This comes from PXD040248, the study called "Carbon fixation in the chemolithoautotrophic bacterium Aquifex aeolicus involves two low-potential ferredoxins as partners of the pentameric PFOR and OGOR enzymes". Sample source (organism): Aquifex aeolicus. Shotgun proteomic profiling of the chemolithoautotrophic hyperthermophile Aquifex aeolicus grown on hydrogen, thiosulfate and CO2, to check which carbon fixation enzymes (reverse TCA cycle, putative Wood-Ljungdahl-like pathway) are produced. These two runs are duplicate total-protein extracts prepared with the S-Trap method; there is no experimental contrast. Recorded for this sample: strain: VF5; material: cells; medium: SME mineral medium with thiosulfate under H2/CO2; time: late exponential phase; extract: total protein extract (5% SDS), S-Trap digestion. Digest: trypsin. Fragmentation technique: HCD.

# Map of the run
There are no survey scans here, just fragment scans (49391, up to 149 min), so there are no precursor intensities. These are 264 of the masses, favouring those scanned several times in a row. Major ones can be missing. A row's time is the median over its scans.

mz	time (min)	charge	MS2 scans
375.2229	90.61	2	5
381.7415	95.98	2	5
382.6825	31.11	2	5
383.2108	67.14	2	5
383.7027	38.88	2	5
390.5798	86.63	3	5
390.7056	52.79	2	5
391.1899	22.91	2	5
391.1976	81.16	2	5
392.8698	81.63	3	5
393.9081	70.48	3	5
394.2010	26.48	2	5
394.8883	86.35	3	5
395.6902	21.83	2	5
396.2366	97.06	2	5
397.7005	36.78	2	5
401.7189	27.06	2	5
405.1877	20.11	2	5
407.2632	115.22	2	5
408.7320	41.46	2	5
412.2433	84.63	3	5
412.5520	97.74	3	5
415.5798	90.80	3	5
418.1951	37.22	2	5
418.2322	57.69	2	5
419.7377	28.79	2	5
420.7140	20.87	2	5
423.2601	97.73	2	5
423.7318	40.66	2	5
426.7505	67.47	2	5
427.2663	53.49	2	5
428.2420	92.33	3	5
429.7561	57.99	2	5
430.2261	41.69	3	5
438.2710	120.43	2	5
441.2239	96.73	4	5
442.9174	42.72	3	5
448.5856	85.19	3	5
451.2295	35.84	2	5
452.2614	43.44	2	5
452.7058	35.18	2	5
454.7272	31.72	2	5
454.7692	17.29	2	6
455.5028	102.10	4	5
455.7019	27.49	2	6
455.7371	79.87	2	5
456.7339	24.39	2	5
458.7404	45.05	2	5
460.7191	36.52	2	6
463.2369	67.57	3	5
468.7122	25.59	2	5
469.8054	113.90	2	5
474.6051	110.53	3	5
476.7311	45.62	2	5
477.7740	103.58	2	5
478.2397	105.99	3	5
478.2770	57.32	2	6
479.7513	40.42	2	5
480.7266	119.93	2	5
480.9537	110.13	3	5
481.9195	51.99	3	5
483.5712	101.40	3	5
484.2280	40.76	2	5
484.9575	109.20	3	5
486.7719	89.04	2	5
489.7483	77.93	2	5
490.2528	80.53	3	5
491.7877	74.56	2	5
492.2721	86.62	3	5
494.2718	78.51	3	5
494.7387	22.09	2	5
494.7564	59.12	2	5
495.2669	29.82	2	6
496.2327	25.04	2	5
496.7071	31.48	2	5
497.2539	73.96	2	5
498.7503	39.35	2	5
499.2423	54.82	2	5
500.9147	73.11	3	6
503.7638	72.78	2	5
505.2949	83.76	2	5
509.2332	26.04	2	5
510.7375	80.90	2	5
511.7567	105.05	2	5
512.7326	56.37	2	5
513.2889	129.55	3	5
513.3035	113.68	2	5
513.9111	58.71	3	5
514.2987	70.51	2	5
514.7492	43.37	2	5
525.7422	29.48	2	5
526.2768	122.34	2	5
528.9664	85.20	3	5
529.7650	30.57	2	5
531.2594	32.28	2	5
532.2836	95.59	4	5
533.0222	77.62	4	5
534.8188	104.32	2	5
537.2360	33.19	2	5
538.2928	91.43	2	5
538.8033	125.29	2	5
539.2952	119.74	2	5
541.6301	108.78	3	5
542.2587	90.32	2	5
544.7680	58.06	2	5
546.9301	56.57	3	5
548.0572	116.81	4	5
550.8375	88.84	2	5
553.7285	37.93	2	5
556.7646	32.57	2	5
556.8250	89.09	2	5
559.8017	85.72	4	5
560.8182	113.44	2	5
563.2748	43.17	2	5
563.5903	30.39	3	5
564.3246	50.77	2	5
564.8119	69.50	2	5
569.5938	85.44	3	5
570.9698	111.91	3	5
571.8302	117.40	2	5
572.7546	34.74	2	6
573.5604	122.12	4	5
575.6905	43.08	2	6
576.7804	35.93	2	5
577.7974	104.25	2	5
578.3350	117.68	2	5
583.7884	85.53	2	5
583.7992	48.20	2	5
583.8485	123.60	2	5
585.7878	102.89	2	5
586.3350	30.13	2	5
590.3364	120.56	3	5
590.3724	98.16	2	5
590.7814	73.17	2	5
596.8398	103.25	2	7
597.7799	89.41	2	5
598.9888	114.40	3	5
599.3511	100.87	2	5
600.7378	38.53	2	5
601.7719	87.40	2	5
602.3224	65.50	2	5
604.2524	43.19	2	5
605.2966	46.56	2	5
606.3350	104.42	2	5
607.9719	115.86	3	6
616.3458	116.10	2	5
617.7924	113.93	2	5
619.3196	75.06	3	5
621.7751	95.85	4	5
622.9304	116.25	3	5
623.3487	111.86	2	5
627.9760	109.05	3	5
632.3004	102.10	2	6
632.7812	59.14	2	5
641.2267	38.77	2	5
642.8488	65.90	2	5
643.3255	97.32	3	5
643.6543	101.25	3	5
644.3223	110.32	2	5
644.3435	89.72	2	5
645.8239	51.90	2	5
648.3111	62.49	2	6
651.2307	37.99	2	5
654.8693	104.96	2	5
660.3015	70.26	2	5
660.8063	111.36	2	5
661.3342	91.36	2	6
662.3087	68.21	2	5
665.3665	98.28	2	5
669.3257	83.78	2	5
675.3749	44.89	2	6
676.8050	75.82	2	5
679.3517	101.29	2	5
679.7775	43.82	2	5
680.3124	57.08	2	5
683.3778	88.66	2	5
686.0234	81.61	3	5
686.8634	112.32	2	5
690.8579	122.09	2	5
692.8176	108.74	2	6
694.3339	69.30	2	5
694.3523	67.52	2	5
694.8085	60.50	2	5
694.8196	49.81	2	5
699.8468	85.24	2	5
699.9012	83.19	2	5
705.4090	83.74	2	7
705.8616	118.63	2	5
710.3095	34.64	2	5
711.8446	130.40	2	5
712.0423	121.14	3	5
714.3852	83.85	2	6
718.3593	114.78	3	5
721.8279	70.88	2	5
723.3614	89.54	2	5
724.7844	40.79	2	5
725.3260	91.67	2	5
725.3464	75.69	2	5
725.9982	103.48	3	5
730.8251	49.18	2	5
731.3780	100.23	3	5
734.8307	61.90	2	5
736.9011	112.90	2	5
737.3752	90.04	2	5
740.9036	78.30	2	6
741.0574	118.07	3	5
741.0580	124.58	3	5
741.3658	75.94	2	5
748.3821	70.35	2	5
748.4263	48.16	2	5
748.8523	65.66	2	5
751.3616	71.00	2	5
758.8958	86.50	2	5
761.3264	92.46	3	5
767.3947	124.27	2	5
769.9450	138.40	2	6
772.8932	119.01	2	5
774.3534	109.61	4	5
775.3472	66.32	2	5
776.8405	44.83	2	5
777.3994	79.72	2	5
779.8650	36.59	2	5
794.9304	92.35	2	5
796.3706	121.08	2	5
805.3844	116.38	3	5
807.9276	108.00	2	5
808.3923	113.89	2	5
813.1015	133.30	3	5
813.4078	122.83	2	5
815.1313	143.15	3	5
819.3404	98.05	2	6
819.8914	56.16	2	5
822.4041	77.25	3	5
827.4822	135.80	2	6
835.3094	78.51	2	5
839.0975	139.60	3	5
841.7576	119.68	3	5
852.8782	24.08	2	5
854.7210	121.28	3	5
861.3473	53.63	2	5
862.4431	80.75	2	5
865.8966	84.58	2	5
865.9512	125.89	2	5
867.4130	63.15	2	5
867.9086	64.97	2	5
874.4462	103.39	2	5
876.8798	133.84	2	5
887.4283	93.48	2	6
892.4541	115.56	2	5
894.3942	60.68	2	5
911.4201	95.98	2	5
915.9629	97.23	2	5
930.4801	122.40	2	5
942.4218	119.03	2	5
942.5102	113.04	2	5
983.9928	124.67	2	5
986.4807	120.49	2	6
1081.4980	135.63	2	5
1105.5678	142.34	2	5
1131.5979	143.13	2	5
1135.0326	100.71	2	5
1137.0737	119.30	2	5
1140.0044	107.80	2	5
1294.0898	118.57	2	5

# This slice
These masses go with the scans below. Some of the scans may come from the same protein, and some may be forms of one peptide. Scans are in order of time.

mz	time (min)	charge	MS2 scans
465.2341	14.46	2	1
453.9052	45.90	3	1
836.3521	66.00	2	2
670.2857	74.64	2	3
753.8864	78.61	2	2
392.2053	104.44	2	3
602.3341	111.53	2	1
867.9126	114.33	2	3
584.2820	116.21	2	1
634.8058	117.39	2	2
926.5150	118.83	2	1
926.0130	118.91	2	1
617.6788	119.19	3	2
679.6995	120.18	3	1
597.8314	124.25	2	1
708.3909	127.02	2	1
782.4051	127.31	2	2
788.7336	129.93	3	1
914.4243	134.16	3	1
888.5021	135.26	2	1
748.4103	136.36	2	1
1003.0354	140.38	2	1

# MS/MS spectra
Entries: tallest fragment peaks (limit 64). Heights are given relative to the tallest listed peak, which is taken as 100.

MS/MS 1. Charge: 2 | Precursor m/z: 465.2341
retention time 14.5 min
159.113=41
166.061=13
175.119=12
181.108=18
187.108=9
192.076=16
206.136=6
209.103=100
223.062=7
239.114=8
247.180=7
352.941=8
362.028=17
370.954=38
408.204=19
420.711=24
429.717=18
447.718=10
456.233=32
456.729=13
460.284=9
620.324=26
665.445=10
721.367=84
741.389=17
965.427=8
Top candidate: AHTC[Carbamidomethyl]ITAR (very strong, 99%)
From: Uncharacterized protein aq_2144 (aq_2144, O67900)
Fragment assignments: 209.103 -> b2, 721.367 -> y6, 456.233 -> prec-H2O(2+), 620.324 -> y5, 420.711 -> y7-H2O(2+), 181.108 -> a2, 429.717 -> y7(2+), 175.119 -> y1, 460.284 -> y4, 239.114 -> internal HT

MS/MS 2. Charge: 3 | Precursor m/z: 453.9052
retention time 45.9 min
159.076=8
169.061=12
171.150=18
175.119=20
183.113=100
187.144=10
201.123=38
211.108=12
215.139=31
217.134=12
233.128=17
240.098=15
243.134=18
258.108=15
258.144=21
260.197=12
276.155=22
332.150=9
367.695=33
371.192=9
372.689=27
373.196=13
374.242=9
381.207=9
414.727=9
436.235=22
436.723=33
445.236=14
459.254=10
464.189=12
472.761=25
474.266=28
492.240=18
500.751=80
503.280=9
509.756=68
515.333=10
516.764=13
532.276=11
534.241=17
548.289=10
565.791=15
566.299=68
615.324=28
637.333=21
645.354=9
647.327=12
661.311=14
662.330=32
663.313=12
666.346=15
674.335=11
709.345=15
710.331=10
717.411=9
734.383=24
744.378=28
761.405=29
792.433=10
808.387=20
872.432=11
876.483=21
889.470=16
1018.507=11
Top candidate: EVIEQVKEEEK (very strong, 99%)
From: Folate-binding protein YgfZ (aq_2004, O67807)
Fragment assignments: 500.751 -> y8-H2O(2+), 509.756 -> y8(2+), 566.299 -> y9(2+), 201.123 -> a2, 436.723 -> y7-NH3(2+), 662.330 -> y5, 215.139 -> internal IE-CO, 761.405 -> y6, 744.378 -> y6-NH3, 372.689 -> y6-NH3(2+), 276.155 -> y2, 258.144 -> y2-H2O, 243.134 -> internal IE, 534.241 -> y4, 889.470 -> y7, 258.108 -> internal EQ, 240.098 -> internal EQ-H2O, 445.236 -> y7(2+), 211.108 -> b2-H2O, 872.432 -> y7-NH3, 1018.507 -> y8, 381.207 -> y6(2+), 371.192 -> internal IEQ

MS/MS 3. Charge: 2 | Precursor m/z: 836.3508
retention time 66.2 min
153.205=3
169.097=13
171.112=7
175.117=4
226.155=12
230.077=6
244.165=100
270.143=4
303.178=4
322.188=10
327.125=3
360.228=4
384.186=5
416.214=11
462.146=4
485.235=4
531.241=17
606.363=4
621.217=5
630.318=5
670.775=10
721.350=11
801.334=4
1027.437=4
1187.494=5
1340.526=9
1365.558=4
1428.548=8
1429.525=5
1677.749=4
Top candidate: no reliable match

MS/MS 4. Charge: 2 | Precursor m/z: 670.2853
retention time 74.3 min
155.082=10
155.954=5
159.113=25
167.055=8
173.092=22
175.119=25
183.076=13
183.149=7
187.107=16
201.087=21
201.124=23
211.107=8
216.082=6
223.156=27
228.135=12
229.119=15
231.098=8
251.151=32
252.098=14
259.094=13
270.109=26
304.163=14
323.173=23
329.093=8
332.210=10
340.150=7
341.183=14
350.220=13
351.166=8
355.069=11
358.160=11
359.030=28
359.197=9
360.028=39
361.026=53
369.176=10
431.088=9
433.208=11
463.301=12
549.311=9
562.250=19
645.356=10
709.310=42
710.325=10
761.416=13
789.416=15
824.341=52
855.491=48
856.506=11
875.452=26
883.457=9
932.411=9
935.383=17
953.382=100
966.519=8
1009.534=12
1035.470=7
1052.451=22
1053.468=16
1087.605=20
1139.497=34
Top candidate: EASVEDFEEER (very strong, 99%)
From: Folate-binding protein YgfZ (aq_2004, O67807)
Fragment assignments: 953.382 -> y7, 824.341 -> y6, 709.310 -> y5, 1139.497 -> y9, 270.109 -> b3-H2O, 175.119 -> y1, 1052.451 -> y8, 173.092 -> a2, 201.087 -> b2, 562.250 -> y4, 935.383 -> y7-H2O, 304.163 -> y2, 183.076 -> b2-H2O, 433.208 -> y3, 369.176 -> b4-H2O

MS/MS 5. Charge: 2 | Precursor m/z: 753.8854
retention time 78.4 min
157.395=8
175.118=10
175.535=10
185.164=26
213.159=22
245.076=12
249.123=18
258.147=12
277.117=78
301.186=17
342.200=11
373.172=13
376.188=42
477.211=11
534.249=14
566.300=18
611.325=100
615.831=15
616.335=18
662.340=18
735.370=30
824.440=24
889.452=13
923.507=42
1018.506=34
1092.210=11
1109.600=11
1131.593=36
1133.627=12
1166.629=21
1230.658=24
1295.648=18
Relative to scan 2, the neutral mass is about 147.06 Da heavier. Shared peaks include that scan's y4, y5, y7, y8 and y9(2+).
Top candidate: FEVIEQVKEEEK (very strong, 99%)
From: Folate-binding protein YgfZ (aq_2004, O67807)
Fragment assignments: 277.117 -> b2, 376.188 -> b3, 1131.593 -> y9, 1018.506 -> y8, 1230.658 -> y10, 249.123 -> a2, 662.340 -> y5, 616.335 -> y10(2+) 13C, 566.300 -> y9(2+), 615.831 -> y10(2+), 534.249 -> y4, 889.452 -> y7, 258.147 -> y2-H2O
Probable co-eluting peptide: IVEGSVVNVPPQGGR [z=2] - 175.118 -> y1, 213.159 -> b2, 342.200 -> b3, 611.325 -> y6, 824.440 -> y8, 923.507 -> y9, 1166.629 -> y12

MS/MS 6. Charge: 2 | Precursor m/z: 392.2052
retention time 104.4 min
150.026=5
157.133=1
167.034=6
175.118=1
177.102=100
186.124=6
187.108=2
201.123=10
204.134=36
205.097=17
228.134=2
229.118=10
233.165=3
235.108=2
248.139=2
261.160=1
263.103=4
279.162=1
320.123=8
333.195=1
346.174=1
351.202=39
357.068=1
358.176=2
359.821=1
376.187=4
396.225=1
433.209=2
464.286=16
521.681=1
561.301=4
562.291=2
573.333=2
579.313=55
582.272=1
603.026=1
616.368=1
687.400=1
Top candidate: GFDLFGK (moderate, 70%)
From: Folate-binding protein YgfZ (aq_2004, O67807), if the peptide is right
Fragment assignments: 177.102 -> a2, 579.313 -> y5, 351.202 -> y3, 204.134 -> y2, 205.097 -> b2, 464.286 -> y4, 201.123 -> internal DL-CO, 229.118 -> internal DL, 320.123 -> b3, 186.124 -> y2-H2O, 561.301 -> y5-H2O, 376.187 -> internal FDL, 263.103 -> internal FD, 233.165 -> internal LF-CO, 562.291 -> y5-NH3, 235.108 -> internal FD-CO, 433.209 -> b4, 187.108 -> y2-NH3, 261.160 -> internal LF

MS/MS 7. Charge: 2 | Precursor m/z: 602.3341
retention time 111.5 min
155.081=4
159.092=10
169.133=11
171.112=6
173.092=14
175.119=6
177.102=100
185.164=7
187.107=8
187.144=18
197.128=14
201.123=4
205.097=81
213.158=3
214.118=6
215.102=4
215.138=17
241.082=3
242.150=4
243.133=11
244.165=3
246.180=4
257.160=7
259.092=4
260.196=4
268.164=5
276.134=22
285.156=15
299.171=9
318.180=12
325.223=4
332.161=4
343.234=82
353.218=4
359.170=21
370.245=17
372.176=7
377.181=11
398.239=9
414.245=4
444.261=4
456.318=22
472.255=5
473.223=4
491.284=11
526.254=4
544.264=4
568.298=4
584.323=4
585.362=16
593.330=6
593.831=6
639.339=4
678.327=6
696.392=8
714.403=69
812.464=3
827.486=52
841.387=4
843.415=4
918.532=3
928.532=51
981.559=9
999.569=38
Top candidate: GFATIEELPVK (very strong, 99%)
From: Septum site-determining protein MinD (minD1, O67267)
Fragment assignments: 177.102 -> a2, 343.234 -> y3, 205.097 -> b2, 714.403 -> y6, 827.486 -> y7, 928.532 -> y8, 999.569 -> y9, 276.134 -> b3, 456.318 -> y4, 359.170 -> b4-H2O, 187.144 -> internal TI-CO, 215.138 -> internal TI, 585.362 -> y5, 197.128 -> internal PV, 173.092 -> internal AT, 491.284 -> y9-H2O(2+), 169.133 -> internal PV-CO, 243.133 -> internal IE, 377.181 -> b4, 981.559 -> y9-H2O, 696.392 -> y6-H2O, 372.176 -> internal IEE, 593.831 -> prec-H2O(2+) 13C, 593.330 -> prec-H2O(2+), 472.255 -> b5-H2O, 414.245 -> y7(2+), 246.180 -> y2, 843.415 -> b8-H2O, 259.092 -> internal EE, 325.223 -> y3-H2O, 155.081 -> internal AT-H2O, 473.223 -> internal TIEE, 241.082 -> internal EE-H2O

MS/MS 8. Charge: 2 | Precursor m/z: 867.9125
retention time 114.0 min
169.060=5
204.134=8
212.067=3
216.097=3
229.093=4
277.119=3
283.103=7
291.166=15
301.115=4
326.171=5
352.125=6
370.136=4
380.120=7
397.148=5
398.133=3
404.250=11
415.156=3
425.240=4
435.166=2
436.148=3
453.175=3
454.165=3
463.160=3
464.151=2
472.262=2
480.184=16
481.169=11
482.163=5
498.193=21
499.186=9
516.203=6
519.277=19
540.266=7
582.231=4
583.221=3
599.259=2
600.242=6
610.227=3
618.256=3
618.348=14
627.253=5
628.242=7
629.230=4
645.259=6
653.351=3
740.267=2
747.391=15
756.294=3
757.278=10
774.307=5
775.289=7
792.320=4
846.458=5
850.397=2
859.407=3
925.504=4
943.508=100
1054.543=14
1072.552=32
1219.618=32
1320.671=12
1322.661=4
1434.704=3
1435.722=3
Top candidate: EGNNTFEPVEVDLSGK (very strong, 99%)
From: Uncharacterized protein aq_2144 (aq_2144, O67900)
Fragment assignments: 943.508 -> y9, 1219.618 -> y11, 1072.552 -> y10, 498.193 -> b5-H2O, 519.277 -> y5, 291.166 -> y3, 747.391 -> y7, 618.348 -> y6, 1054.543 -> y10-H2O, 1320.671 -> y12, 404.250 -> y4, 499.186 -> b5-NH3, 204.134 -> y2, 540.266 -> internal PVEVD, 775.289 -> b7-NH3, 283.103 -> b3-H2O, 516.203 -> b5, 645.259 -> b6-H2O, 397.148 -> b4-H2O, 846.458 -> y8, 169.060 -> b2-H2O, 326.171 -> internal EPV, 774.307 -> b7-H2O, 925.504 -> y9-H2O, 229.093 -> internal NN, 792.320 -> b7, 425.240 -> internal PVEV, 301.115 -> b3, 653.351 -> internal PVEVDL, 216.097 -> internal NT, 277.119 -> internal FE, 415.156 -> b4, 1434.704 -> y13, 398.133 -> b4-NH3, 859.407 -> prec-NH3(2+), 472.262 -> y9(2+)

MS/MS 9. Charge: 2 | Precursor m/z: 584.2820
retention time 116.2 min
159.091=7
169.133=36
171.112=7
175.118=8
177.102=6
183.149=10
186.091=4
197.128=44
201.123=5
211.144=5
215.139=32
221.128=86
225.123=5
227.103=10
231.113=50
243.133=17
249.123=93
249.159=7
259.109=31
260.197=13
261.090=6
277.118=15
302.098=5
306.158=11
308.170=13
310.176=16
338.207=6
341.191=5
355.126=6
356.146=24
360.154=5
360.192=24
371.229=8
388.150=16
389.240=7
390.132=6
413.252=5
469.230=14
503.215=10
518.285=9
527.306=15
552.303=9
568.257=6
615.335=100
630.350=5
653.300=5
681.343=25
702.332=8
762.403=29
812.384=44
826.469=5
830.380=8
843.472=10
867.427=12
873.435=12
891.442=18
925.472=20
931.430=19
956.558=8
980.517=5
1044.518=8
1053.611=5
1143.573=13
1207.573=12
Top candidate: EFEFPEELK (very strong, 99%)
From: NADH-quinone oxidoreductase subunit E (nuoE, O66842)
Fragment assignments: 615.335 -> y5, 249.123 -> a2, 259.109 -> b2-H2O, 762.403 -> y6, 356.146 -> internal PEE, 891.442 -> y7, 388.150 -> b3-H2O, 277.118 -> b2, 469.230 -> internal PEEL, 260.197 -> y2, 308.170 -> y5(2+), 873.435 -> y7-H2O, 503.215 -> internal EFPE, 518.285 -> y4, 371.229 -> y3-H2O, 389.240 -> y3

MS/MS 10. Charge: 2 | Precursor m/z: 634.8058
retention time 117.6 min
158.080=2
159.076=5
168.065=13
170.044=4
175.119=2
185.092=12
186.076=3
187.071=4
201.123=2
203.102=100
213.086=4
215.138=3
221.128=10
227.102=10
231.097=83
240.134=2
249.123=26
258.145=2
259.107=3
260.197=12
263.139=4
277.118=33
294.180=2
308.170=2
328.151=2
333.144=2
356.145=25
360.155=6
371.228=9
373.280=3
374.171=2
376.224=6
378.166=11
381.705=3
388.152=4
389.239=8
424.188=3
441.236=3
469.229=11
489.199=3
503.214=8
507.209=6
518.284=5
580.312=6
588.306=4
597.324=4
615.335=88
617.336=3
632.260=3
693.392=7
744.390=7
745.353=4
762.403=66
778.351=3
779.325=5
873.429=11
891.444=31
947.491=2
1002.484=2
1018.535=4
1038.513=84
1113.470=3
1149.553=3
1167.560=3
Relative to scan 9, the neutral mass is about 101.05 Da heavier. The peaks in common include scan 9's y2, y3, y4, y5, y5(2+), y6 and y7. Moved by the same mass: scan 9's b2 to 378.166 (b3 here).
Top candidate: TEFEFPEELK (very strong, 99%)
From: NADH-quinone oxidoreductase subunit E (nuoE, O66842)
Fragment assignments: 203.102 -> a2, 615.335 -> y5, 1038.513 -> y8, 231.097 -> b2, 762.403 -> y6, 277.118 -> internal EF, 891.444 -> y7, 249.123 -> internal EF-CO, 356.145 -> internal PEE, 260.197 -> y2, 873.429 -> y7-H2O, 378.166 -> b3, 469.229 -> internal PEEL, 227.102 -> internal PE, 371.228 -> y3-H2O, 503.214 -> internal EFPE, 389.239 -> y3, 744.390 -> y6-H2O, 360.155 -> b3-H2O, 507.209 -> b4, 518.284 -> y4, 213.086 -> b2-H2O, 597.324 -> y5-H2O, 259.107 -> internal EF-H2O, 1149.553 -> y9-H2O, 424.188 -> internal FEF, 489.199 -> b4-H2O, 1167.560 -> y9, 381.705 -> y6(2+), 374.171 -> internal EFP, 308.170 -> y5(2+)

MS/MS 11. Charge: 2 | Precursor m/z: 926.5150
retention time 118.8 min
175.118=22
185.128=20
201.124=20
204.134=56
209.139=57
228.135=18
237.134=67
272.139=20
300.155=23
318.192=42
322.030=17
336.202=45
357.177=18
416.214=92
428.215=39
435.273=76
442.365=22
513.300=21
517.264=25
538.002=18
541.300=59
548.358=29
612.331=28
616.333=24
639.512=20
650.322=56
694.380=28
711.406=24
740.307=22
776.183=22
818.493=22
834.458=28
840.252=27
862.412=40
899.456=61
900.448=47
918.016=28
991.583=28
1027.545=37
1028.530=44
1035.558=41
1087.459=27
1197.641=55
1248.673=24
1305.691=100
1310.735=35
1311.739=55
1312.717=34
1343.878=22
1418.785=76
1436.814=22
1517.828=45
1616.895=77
Top candidate: ALENILGIKPGEVTPDGK as its M+1 isotope (very strong, 99%)
From: NADH-quinone oxidoreductase subunit E (nuoE, O66842)
Fragment assignments: 416.214 -> y4, 1418.785 -> b14-NH3, 899.456 -> y9, 541.300 -> b5, 204.134 -> y2, 1197.641 -> y12, 1311.739 -> y13 13C, 428.215 -> b4, 1027.545 -> y10, 1310.735 -> y13, 694.380 -> b7-NH3, 517.264 -> y5, 711.406 -> b7, 616.333 -> y6, 185.128 -> b2, 357.177 -> internal LEN

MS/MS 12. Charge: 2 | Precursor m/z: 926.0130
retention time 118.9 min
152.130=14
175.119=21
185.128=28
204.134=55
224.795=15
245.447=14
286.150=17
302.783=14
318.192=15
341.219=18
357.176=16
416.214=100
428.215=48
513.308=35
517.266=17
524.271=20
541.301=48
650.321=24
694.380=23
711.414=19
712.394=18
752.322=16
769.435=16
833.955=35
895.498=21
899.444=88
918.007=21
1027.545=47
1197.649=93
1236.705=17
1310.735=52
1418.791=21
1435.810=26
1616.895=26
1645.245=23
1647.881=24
Top candidate: ALENILGIKPGEVTPDGK (very strong, 99%)
From: NADH-quinone oxidoreductase subunit E (nuoE, O66842)
Fragment assignments: 416.214 -> y4, 1197.649 -> y12, 899.444 -> y9, 204.134 -> y2, 1310.735 -> y13, 541.301 -> b5, 428.215 -> b4, 1027.545 -> y10, 833.955 -> y16(2+), 513.308 -> a5, 185.128 -> b2, 1435.810 -> b14, 1647.881 -> b16, 694.380 -> b7-NH3, 1418.791 -> b14-NH3, 524.271 -> b5-NH3, 711.414 -> b7, 341.219 -> internal NIL, 517.266 -> y5, 769.435 -> y15(2+), 357.176 -> internal LEN

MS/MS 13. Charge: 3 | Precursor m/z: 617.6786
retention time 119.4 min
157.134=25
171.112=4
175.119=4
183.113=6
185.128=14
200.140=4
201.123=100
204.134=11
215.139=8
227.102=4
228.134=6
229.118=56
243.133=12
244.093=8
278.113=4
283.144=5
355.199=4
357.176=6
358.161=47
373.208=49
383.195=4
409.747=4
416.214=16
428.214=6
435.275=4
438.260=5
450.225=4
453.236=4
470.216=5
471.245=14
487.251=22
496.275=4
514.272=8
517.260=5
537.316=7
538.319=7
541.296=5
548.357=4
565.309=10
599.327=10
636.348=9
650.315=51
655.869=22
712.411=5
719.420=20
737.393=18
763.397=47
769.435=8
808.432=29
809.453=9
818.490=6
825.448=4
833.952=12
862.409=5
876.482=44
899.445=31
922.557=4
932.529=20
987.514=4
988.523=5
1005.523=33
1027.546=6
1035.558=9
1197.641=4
Same neutral mass as scan 12, in a different charge state and at about the same time. Shared peaks include that scan's y2, y4, y5, y9, y10, y12, y15(2+) and y16(2+).
Top candidate: ALENILGIKPGEVTPDGK (very strong, 99%)
From: NADH-quinone oxidoreductase subunit E (nuoE, O66842)
Fragment assignments: 899.445 -> y9, 157.134 -> a2, 655.869 -> y13(2+), 416.214 -> y4, 185.128 -> b2, 833.952 -> y16(2+), 204.134 -> y2, 599.327 -> y12(2+), 769.435 -> y15(2+), 514.272 -> y10(2+), 1027.546 -> y10, 357.176 -> internal LEN, 428.214 -> b4, 541.296 -> b5, 712.411 -> y14(2+), 517.260 -> y5, 1197.641 -> y12, 383.195 -> internal PGEV, 450.225 -> y9(2+), 825.448 -> y16-NH3(2+)
Probable co-eluting peptide: HVVVIGGGVGGIATAYNLR [z=3] - 175.119 -> y1, 548.357 -> b5, 565.309 -> y4, 636.348 -> y5, 719.420 -> b8, 737.393 -> y6, 808.432 -> y7, 818.490 -> b9, 932.529 -> b11, 1035.558 -> y10

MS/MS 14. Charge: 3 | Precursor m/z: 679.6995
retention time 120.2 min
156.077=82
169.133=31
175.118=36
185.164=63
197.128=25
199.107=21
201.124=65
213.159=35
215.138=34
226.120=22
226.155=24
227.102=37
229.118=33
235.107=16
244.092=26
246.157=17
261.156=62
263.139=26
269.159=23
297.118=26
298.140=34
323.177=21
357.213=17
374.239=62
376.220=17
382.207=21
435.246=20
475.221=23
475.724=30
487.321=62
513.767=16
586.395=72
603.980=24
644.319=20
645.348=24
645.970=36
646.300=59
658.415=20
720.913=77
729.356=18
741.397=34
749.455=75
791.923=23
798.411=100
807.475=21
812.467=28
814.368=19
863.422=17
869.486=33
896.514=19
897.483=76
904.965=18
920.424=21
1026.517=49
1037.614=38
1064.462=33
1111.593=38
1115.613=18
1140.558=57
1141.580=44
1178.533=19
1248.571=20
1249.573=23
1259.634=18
Top candidate: VINREEGVENFYVIINK as its M+1 isotope (very strong, 99%)
From: Septum site-determining protein MinD (minD1, O67267)
Fragment assignments: 798.411 -> b7, 897.483 -> b8, 749.455 -> y6, 586.395 -> y5, 185.164 -> a2, 374.239 -> y3, 487.321 -> y4, 261.156 -> y2, 1140.558 -> b10, 1026.517 -> b9, 213.159 -> b2, 741.397 -> b6, 869.486 -> a8, 644.319 -> b11(2+), 896.514 -> y7, 376.220 -> internal YVI, 357.213 -> y3-NH3, 513.767 -> b9(2+)

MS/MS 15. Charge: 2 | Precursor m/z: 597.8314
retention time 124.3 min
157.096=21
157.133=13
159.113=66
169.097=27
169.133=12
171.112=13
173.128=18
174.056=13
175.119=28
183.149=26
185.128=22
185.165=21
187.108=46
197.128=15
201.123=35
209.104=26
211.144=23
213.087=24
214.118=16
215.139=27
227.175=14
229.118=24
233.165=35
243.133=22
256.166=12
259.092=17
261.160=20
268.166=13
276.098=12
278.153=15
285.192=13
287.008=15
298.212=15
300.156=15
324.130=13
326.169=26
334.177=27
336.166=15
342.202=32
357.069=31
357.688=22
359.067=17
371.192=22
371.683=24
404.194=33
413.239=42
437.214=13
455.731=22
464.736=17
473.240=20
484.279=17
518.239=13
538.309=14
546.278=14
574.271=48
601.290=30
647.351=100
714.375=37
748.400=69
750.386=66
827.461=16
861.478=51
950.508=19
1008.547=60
Top candidate: SVFLTPEFVR (very strong, 99%)
From: Uncharacterized protein aq_2144 (aq_2144, O67900)
Fragment assignments: 647.351 -> y5, 748.400 -> y6, 159.113 -> a2, 1008.547 -> y8, 861.478 -> y7, 187.108 -> b2, 175.119 -> y1, 334.177 -> b3, 169.097 -> b2-H2O, 473.240 -> internal PEFV

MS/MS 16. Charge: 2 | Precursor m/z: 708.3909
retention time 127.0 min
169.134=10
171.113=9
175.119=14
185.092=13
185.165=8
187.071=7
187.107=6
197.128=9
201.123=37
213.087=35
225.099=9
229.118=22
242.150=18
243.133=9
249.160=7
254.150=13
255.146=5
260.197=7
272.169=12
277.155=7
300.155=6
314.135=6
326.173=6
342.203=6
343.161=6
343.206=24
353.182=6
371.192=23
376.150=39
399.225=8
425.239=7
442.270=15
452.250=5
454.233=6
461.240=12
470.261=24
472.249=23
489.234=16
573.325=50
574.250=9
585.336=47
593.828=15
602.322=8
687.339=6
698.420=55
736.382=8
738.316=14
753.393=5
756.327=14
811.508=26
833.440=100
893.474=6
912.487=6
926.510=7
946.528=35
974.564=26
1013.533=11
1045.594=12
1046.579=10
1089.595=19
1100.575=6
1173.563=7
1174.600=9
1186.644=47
Top candidate: AGLEVIPYPTDLK (very strong, 98%)
From: DUF218 domain-containing protein (aq_1986, O67793)
Fragment assignments: 833.440 -> y7, 573.325 -> y5, 946.528 -> y8, 470.261 -> b5, 371.192 -> b4, 242.150 -> b3, 1045.594 -> y9, 574.250 -> internal PYPTD, 736.382 -> y6, 399.225 -> internal GLEV, 260.197 -> y2, 300.155 -> internal GLE, 342.203 -> internal LEV, 687.339 -> internal PYPTDL, 314.135 -> internal PTD, 353.182 -> b4-H2O, 452.250 -> b5-H2O

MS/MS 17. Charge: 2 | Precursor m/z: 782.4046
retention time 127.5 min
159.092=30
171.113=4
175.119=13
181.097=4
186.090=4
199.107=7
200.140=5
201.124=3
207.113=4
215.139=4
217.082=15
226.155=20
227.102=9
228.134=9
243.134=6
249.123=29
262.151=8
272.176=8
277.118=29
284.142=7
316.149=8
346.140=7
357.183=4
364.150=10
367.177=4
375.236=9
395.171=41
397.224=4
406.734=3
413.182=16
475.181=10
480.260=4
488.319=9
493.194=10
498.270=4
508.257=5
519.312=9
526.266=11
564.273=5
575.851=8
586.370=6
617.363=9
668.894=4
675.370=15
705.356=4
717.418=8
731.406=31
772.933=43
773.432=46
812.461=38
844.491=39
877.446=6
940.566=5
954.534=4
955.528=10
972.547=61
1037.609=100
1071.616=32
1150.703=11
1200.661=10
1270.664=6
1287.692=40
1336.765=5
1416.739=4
Top candidate: FESEVQLNEILSR (very strong, 99%)
From: NADH-quinone oxidoreductase subunit E (nuoE, O66842)
Fragment assignments: 972.547 -> y8, 1287.692 -> y11, 844.491 -> y7, 1071.616 -> y9, 731.406 -> y6, 249.123 -> a2, 277.118 -> b2, 217.082 -> internal ES, 175.119 -> y1, 955.528 -> y8-NH3, 364.150 -> b3, 1200.661 -> y10, 493.194 -> b4, 475.181 -> b4-H2O, 488.319 -> y4, 375.236 -> y3, 228.134 -> internal VQ, 617.363 -> y5, 316.149 -> internal SEV, 262.151 -> y2, 346.140 -> b3-H2O, 243.134 -> internal EI, 1270.664 -> y11-NH3, 200.140 -> internal VQ-CO, 954.534 -> y8-H2O, 215.139 -> internal EI-CO, 1416.739 -> y12, 201.124 -> internal LS

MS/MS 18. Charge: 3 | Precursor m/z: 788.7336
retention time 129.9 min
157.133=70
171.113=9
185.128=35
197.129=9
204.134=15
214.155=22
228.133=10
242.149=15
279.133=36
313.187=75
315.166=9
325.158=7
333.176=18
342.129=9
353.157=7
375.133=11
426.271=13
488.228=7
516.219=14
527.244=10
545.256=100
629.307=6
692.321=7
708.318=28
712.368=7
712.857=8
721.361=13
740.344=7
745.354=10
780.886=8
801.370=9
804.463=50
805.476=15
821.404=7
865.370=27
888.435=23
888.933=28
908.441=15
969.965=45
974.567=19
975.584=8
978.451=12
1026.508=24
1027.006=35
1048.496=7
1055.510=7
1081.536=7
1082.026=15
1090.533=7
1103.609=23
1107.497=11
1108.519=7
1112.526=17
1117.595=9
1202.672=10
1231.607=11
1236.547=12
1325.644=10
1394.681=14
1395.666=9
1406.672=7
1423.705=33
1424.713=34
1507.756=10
Top candidate: AIQIYGGTHPTLGFSLYPDEGK (very strong, 99%)
From: ADP-heptose:LPS heptosyltransferase (rfaC1, O67498)
Fragment assignments: 545.256 -> y5, 313.187 -> b3, 157.133 -> a2, 969.965 -> y18(2+), 1027.006 -> y19(2+) 13C, 185.128 -> b2, 1424.713 -> y13 13C, 1423.705 -> y13, 708.318 -> y6, 888.933 -> y17(2+) 13C, 1026.508 -> y19(2+), 888.435 -> y17(2+), 214.155 -> internal IQ-CO, 333.176 -> y3, 1112.526 -> y10, 204.134 -> y2, 1082.026 -> y20-NH3(2+), 242.149 -> internal IQ, 908.441 -> y8, 426.271 -> b4, 527.244 -> y5-H2O, 315.166 -> y3-H2O, 342.129 -> internal PDE, 171.113 -> internal LG, 780.886 -> y14(2+), 353.157 -> internal GGTH, 1081.536 -> y20-H2O(2+), 1055.510 -> y9, 1406.672 -> y13-NH3, 1090.533 -> y20(2+), 821.404 -> y7
Probable co-eluting peptide: GGMEVEGIPVFNTVK [z=2] - 375.133 -> b4, 804.463 -> y7, 974.567 -> y9, 1103.609 -> y10, 1202.672 -> y11

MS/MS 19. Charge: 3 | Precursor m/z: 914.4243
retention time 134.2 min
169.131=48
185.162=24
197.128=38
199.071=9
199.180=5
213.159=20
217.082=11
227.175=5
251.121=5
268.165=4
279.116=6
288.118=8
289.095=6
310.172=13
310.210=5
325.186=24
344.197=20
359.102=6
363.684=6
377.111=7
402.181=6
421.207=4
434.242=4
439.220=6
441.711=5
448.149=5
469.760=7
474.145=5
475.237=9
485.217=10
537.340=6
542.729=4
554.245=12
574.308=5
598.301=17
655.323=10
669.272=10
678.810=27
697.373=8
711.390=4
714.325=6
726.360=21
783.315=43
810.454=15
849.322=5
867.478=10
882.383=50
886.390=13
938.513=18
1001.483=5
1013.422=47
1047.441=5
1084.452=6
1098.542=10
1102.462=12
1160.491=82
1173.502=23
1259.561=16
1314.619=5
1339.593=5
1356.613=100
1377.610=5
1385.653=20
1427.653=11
Top candidate: IVPVQC[Carbamidomethyl]LGAC[Carbamidomethyl]SEAPVFMVNDDEYK (very strong, 99%)
From: NADH-quinone oxidoreductase subunit E (nuoE, O66842)
Fragment assignments: 1356.613 -> y11, 1160.491 -> y9, 882.383 -> y7, 1013.422 -> y8, 783.315 -> y6, 197.128 -> internal VP, 678.810 -> y11(2+), 325.186 -> internal PVQ, 185.162 -> a2, 213.159 -> b2, 344.197 -> internal PVF, 1385.653 -> b13, 938.513 -> b9, 598.301 -> internal PVQC[Carbamidomethyl]L, 1259.561 -> y10, 810.454 -> b7, 310.172 -> y2, 554.245 -> y4, 217.082 -> internal SE, 1427.653 -> y12, 655.323 -> internal PVQC[Carbamidomethyl]LG, 669.272 -> y5, 1098.542 -> b10, 867.478 -> b8, 485.217 -> internal PVQC[Carbamidomethyl], 475.237 -> internal PVFM, 199.071 -> internal SE-H2O, 288.118 -> internal SEA, 697.373 -> b6, 377.111 -> internal C[Carbamidomethyl]SE, 439.220 -> y3, 537.340 -> b5, 359.102 -> internal C[Carbamidomethyl]SE-H2O, 289.095 -> internal QC[Carbamidomethyl], 402.181 -> internal QC[Carbamidomethyl]L, 714.325 -> y12(2+), 279.116 -> internal FM, 448.149 -> internal AC[Carbamidomethyl]SE, 251.121 -> internal FM-CO, 574.308 -> internal PVFMV, 474.145 -> internal NDDE, 1339.593 -> y11-NH3, 1314.619 -> b12, 310.210 -> b3, 268.165 -> internal APV, 421.207 -> y3-H2O

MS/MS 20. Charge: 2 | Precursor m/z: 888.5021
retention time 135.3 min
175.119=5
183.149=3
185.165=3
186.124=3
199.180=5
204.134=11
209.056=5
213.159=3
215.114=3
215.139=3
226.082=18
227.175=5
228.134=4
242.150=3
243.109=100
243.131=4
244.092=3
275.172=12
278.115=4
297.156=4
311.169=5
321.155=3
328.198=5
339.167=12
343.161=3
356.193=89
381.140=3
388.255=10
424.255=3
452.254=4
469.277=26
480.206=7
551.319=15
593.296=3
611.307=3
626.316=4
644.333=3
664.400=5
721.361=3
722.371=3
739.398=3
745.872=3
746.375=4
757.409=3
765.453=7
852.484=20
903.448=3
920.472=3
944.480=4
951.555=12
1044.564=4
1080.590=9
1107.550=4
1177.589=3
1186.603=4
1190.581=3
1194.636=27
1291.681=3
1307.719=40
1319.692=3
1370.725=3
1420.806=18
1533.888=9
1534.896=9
Top candidate: NQLIINEVSTLYLAGK (very strong, 99%)
From: Uncharacterized protein aq_2144 (aq_2144, O67900)
Fragment assignments: 243.109 -> b2, 356.193 -> b3, 1307.719 -> y12, 1194.636 -> y11, 469.277 -> b4, 852.484 -> y8, 1420.806 -> y13, 226.082 -> b2-NH3, 551.319 -> y5, 951.555 -> y9, 339.167 -> b3-NH3, 275.172 -> y3, 204.134 -> y2, 388.255 -> y4, 1534.896 -> y14 13C, 1080.590 -> y10, 1533.888 -> y14, 765.453 -> y7, 664.400 -> y6, 227.175 -> internal LI, 199.180 -> internal LI-CO, 328.198 -> a3, 228.134 -> internal IN, 452.254 -> b4-NH3, 343.161 -> internal NEV, 1370.725 -> b12-H2O, 215.139 -> internal TL, 242.150 -> internal QL, 186.124 -> y2-H2O, 244.092 -> internal NE, 215.114 -> a2

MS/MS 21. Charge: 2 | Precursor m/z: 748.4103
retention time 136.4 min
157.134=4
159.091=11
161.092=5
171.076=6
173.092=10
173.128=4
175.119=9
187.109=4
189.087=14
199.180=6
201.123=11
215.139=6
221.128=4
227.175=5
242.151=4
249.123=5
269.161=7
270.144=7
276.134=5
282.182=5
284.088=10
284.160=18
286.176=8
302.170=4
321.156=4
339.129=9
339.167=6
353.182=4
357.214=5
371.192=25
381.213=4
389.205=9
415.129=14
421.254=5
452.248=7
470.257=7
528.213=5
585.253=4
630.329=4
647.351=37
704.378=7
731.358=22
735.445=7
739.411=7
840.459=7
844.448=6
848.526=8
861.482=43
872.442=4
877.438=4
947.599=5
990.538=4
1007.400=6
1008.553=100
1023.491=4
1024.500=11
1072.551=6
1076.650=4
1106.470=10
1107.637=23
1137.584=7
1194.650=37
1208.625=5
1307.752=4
Against scan 15, this peptide measures about 301.16 Da heavier. The peaks in common include scan 15's y1, y5, y7 and y8.
Top candidate: TSLSVFLTPEFVR (very strong, 99%)
From: Uncharacterized protein aq_2144 (aq_2144, O67900)
Fragment assignments: 1008.553 -> y8, 861.482 -> y7, 647.351 -> y5, 1194.650 -> y10, 371.192 -> b4-H2O, 284.160 -> b3-H2O, 189.087 -> b2, 201.123 -> internal SL, 389.205 -> b4, 175.119 -> y1, 739.411 -> prec-H2O(2+), 470.257 -> b5-H2O, 171.076 -> b2-H2O, 844.448 -> y7-NH3, 215.139 -> internal LT, 161.092 -> a2, 421.254 -> y3, 1307.752 -> y11, 173.128 -> internal SL-CO, 630.329 -> y5-NH3, 187.109 -> internal SV, 302.170 -> b3, 990.538 -> y8-H2O

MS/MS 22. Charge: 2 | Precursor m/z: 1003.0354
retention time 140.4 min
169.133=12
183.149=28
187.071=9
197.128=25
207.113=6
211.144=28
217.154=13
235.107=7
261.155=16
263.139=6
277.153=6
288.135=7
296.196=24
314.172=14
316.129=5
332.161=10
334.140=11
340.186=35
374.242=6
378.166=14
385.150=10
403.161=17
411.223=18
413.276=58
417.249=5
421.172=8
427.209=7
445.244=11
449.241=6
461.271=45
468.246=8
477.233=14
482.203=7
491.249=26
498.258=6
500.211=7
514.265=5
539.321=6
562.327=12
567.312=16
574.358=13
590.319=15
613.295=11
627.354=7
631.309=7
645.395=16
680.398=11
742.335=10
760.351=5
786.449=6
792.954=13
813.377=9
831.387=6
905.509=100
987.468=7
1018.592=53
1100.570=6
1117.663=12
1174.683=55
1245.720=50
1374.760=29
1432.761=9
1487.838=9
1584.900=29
Top candidate: EGFSPLEAGVLPYAISLNK (very strong, 99%)
From: Folate-binding protein YgfZ (aq_2004, O67807)
Fragment assignments: 905.509 -> y8, 1174.683 -> y11, 1018.592 -> y9, 1245.720 -> y12, 461.271 -> y4, 340.186 -> internal PLE, 1584.900 -> y15, 1374.760 -> y13, 183.149 -> internal PL-CO, 211.144 -> internal PL, 411.223 -> internal PLEA, 403.161 -> b4-H2O, 645.395 -> y6, 261.155 -> y2, 567.312 -> internal PLEAGV, 314.172 -> internal LEA, 792.954 -> y15(2+), 574.358 -> y5, 1117.663 -> y10, 334.140 -> b3, 613.295 -> b6-H2O, 445.244 -> internal FSPL, 742.335 -> b7-H2O, 332.161 -> internal FSP, 813.377 -> b8-H2O, 1487.838 -> y14, 187.071 -> b2, 468.246 -> internal PLEAG, 421.172 -> b4, 500.211 -> b5-H2O, 631.309 -> b6, 235.107 -> internal FS, 374.242 -> y3, 207.113 -> internal FS-CO, 1100.570 -> b11, 831.387 -> b8, 760.351 -> b7, 316.129 -> b3-H2O

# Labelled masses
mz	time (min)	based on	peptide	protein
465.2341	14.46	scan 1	AHTC[Carbamidomethyl]ITAR	aq_2144
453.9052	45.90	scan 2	EVIEQVKEEEK	Folate-binding protein YgfZ (O67807)
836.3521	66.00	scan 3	no label	-
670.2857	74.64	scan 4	EASVEDFEEER	Folate-binding protein YgfZ (O67807)
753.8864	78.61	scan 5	FEVIEQVKEEEK	Folate-binding protein YgfZ (O67807)
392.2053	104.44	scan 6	GFDLFGK (uncertain)	Folate-binding protein YgfZ (O67807), if the peptide is right
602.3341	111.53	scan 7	GFATIEELPVK	minD1
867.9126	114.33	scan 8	EGNNTFEPVEVDLSGK	aq_2144
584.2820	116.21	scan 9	EFEFPEELK	nuoE
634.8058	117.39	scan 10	TEFEFPEELK	nuoE
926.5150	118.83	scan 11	ALENILGIKPGEVTPDGK as its M+1 isotope	nuoE
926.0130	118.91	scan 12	ALENILGIKPGEVTPDGK	nuoE
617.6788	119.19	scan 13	ALENILGIKPGEVTPDGK	nuoE
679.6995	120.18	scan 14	VINREEGVENFYVIINK as its M+1 isotope	minD1
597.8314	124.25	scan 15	SVFLTPEFVR	aq_2144
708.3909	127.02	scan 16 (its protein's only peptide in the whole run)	AGLEVIPYPTDLK	DUF218 domain-containing protein (O67793) (rests on one peptide)
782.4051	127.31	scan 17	FESEVQLNEILSR	nuoE
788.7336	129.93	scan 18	AIQIYGGTHPTLGFSLYPDEGK	rfaC1
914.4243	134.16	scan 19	IVPVQC[Carbamidomethyl]LGAC[Carbamidomethyl]SEAPVFMVNDDEYK	nuoE
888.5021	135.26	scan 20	NQLIINEVSTLYLAGK	aq_2144
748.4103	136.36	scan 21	TSLSVFLTPEFVR	aq_2144
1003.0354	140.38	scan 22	EGFSPLEAGVLPYAISLNK	Folate-binding protein YgfZ (O67807)

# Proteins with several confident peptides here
- Scans 1, 8, 15, 20 and 21: 5 peptides of Uncharacterized protein aq_2144 (aq_2144, O67900). These scans cover residues 25-37, 44-59, 82-89 and 240-255 of its 298 residues.
- Scans 2, 4, 5 and 22: 4 peptides of Folate-binding protein YgfZ (aq_2004, O67807). These scans cover residues 21-31, 45-63 and 88-99 of its 153 residues. Scan 6 may belong here too.
- Scans 7 and 14: 2 peptides of Septum site-determining protein MinD (minD1, O67267). These scans cover residues 84-94 and 179-195 of its 278 residues.
- Scans 9, 10, 11, 12, 13, 17 and 19: 5 peptides of NADH-quinone oxidoreductase subunit E (nuoE, O66842). These scans cover residues 4-13, 102-119 and 122-158 of its 160 residues.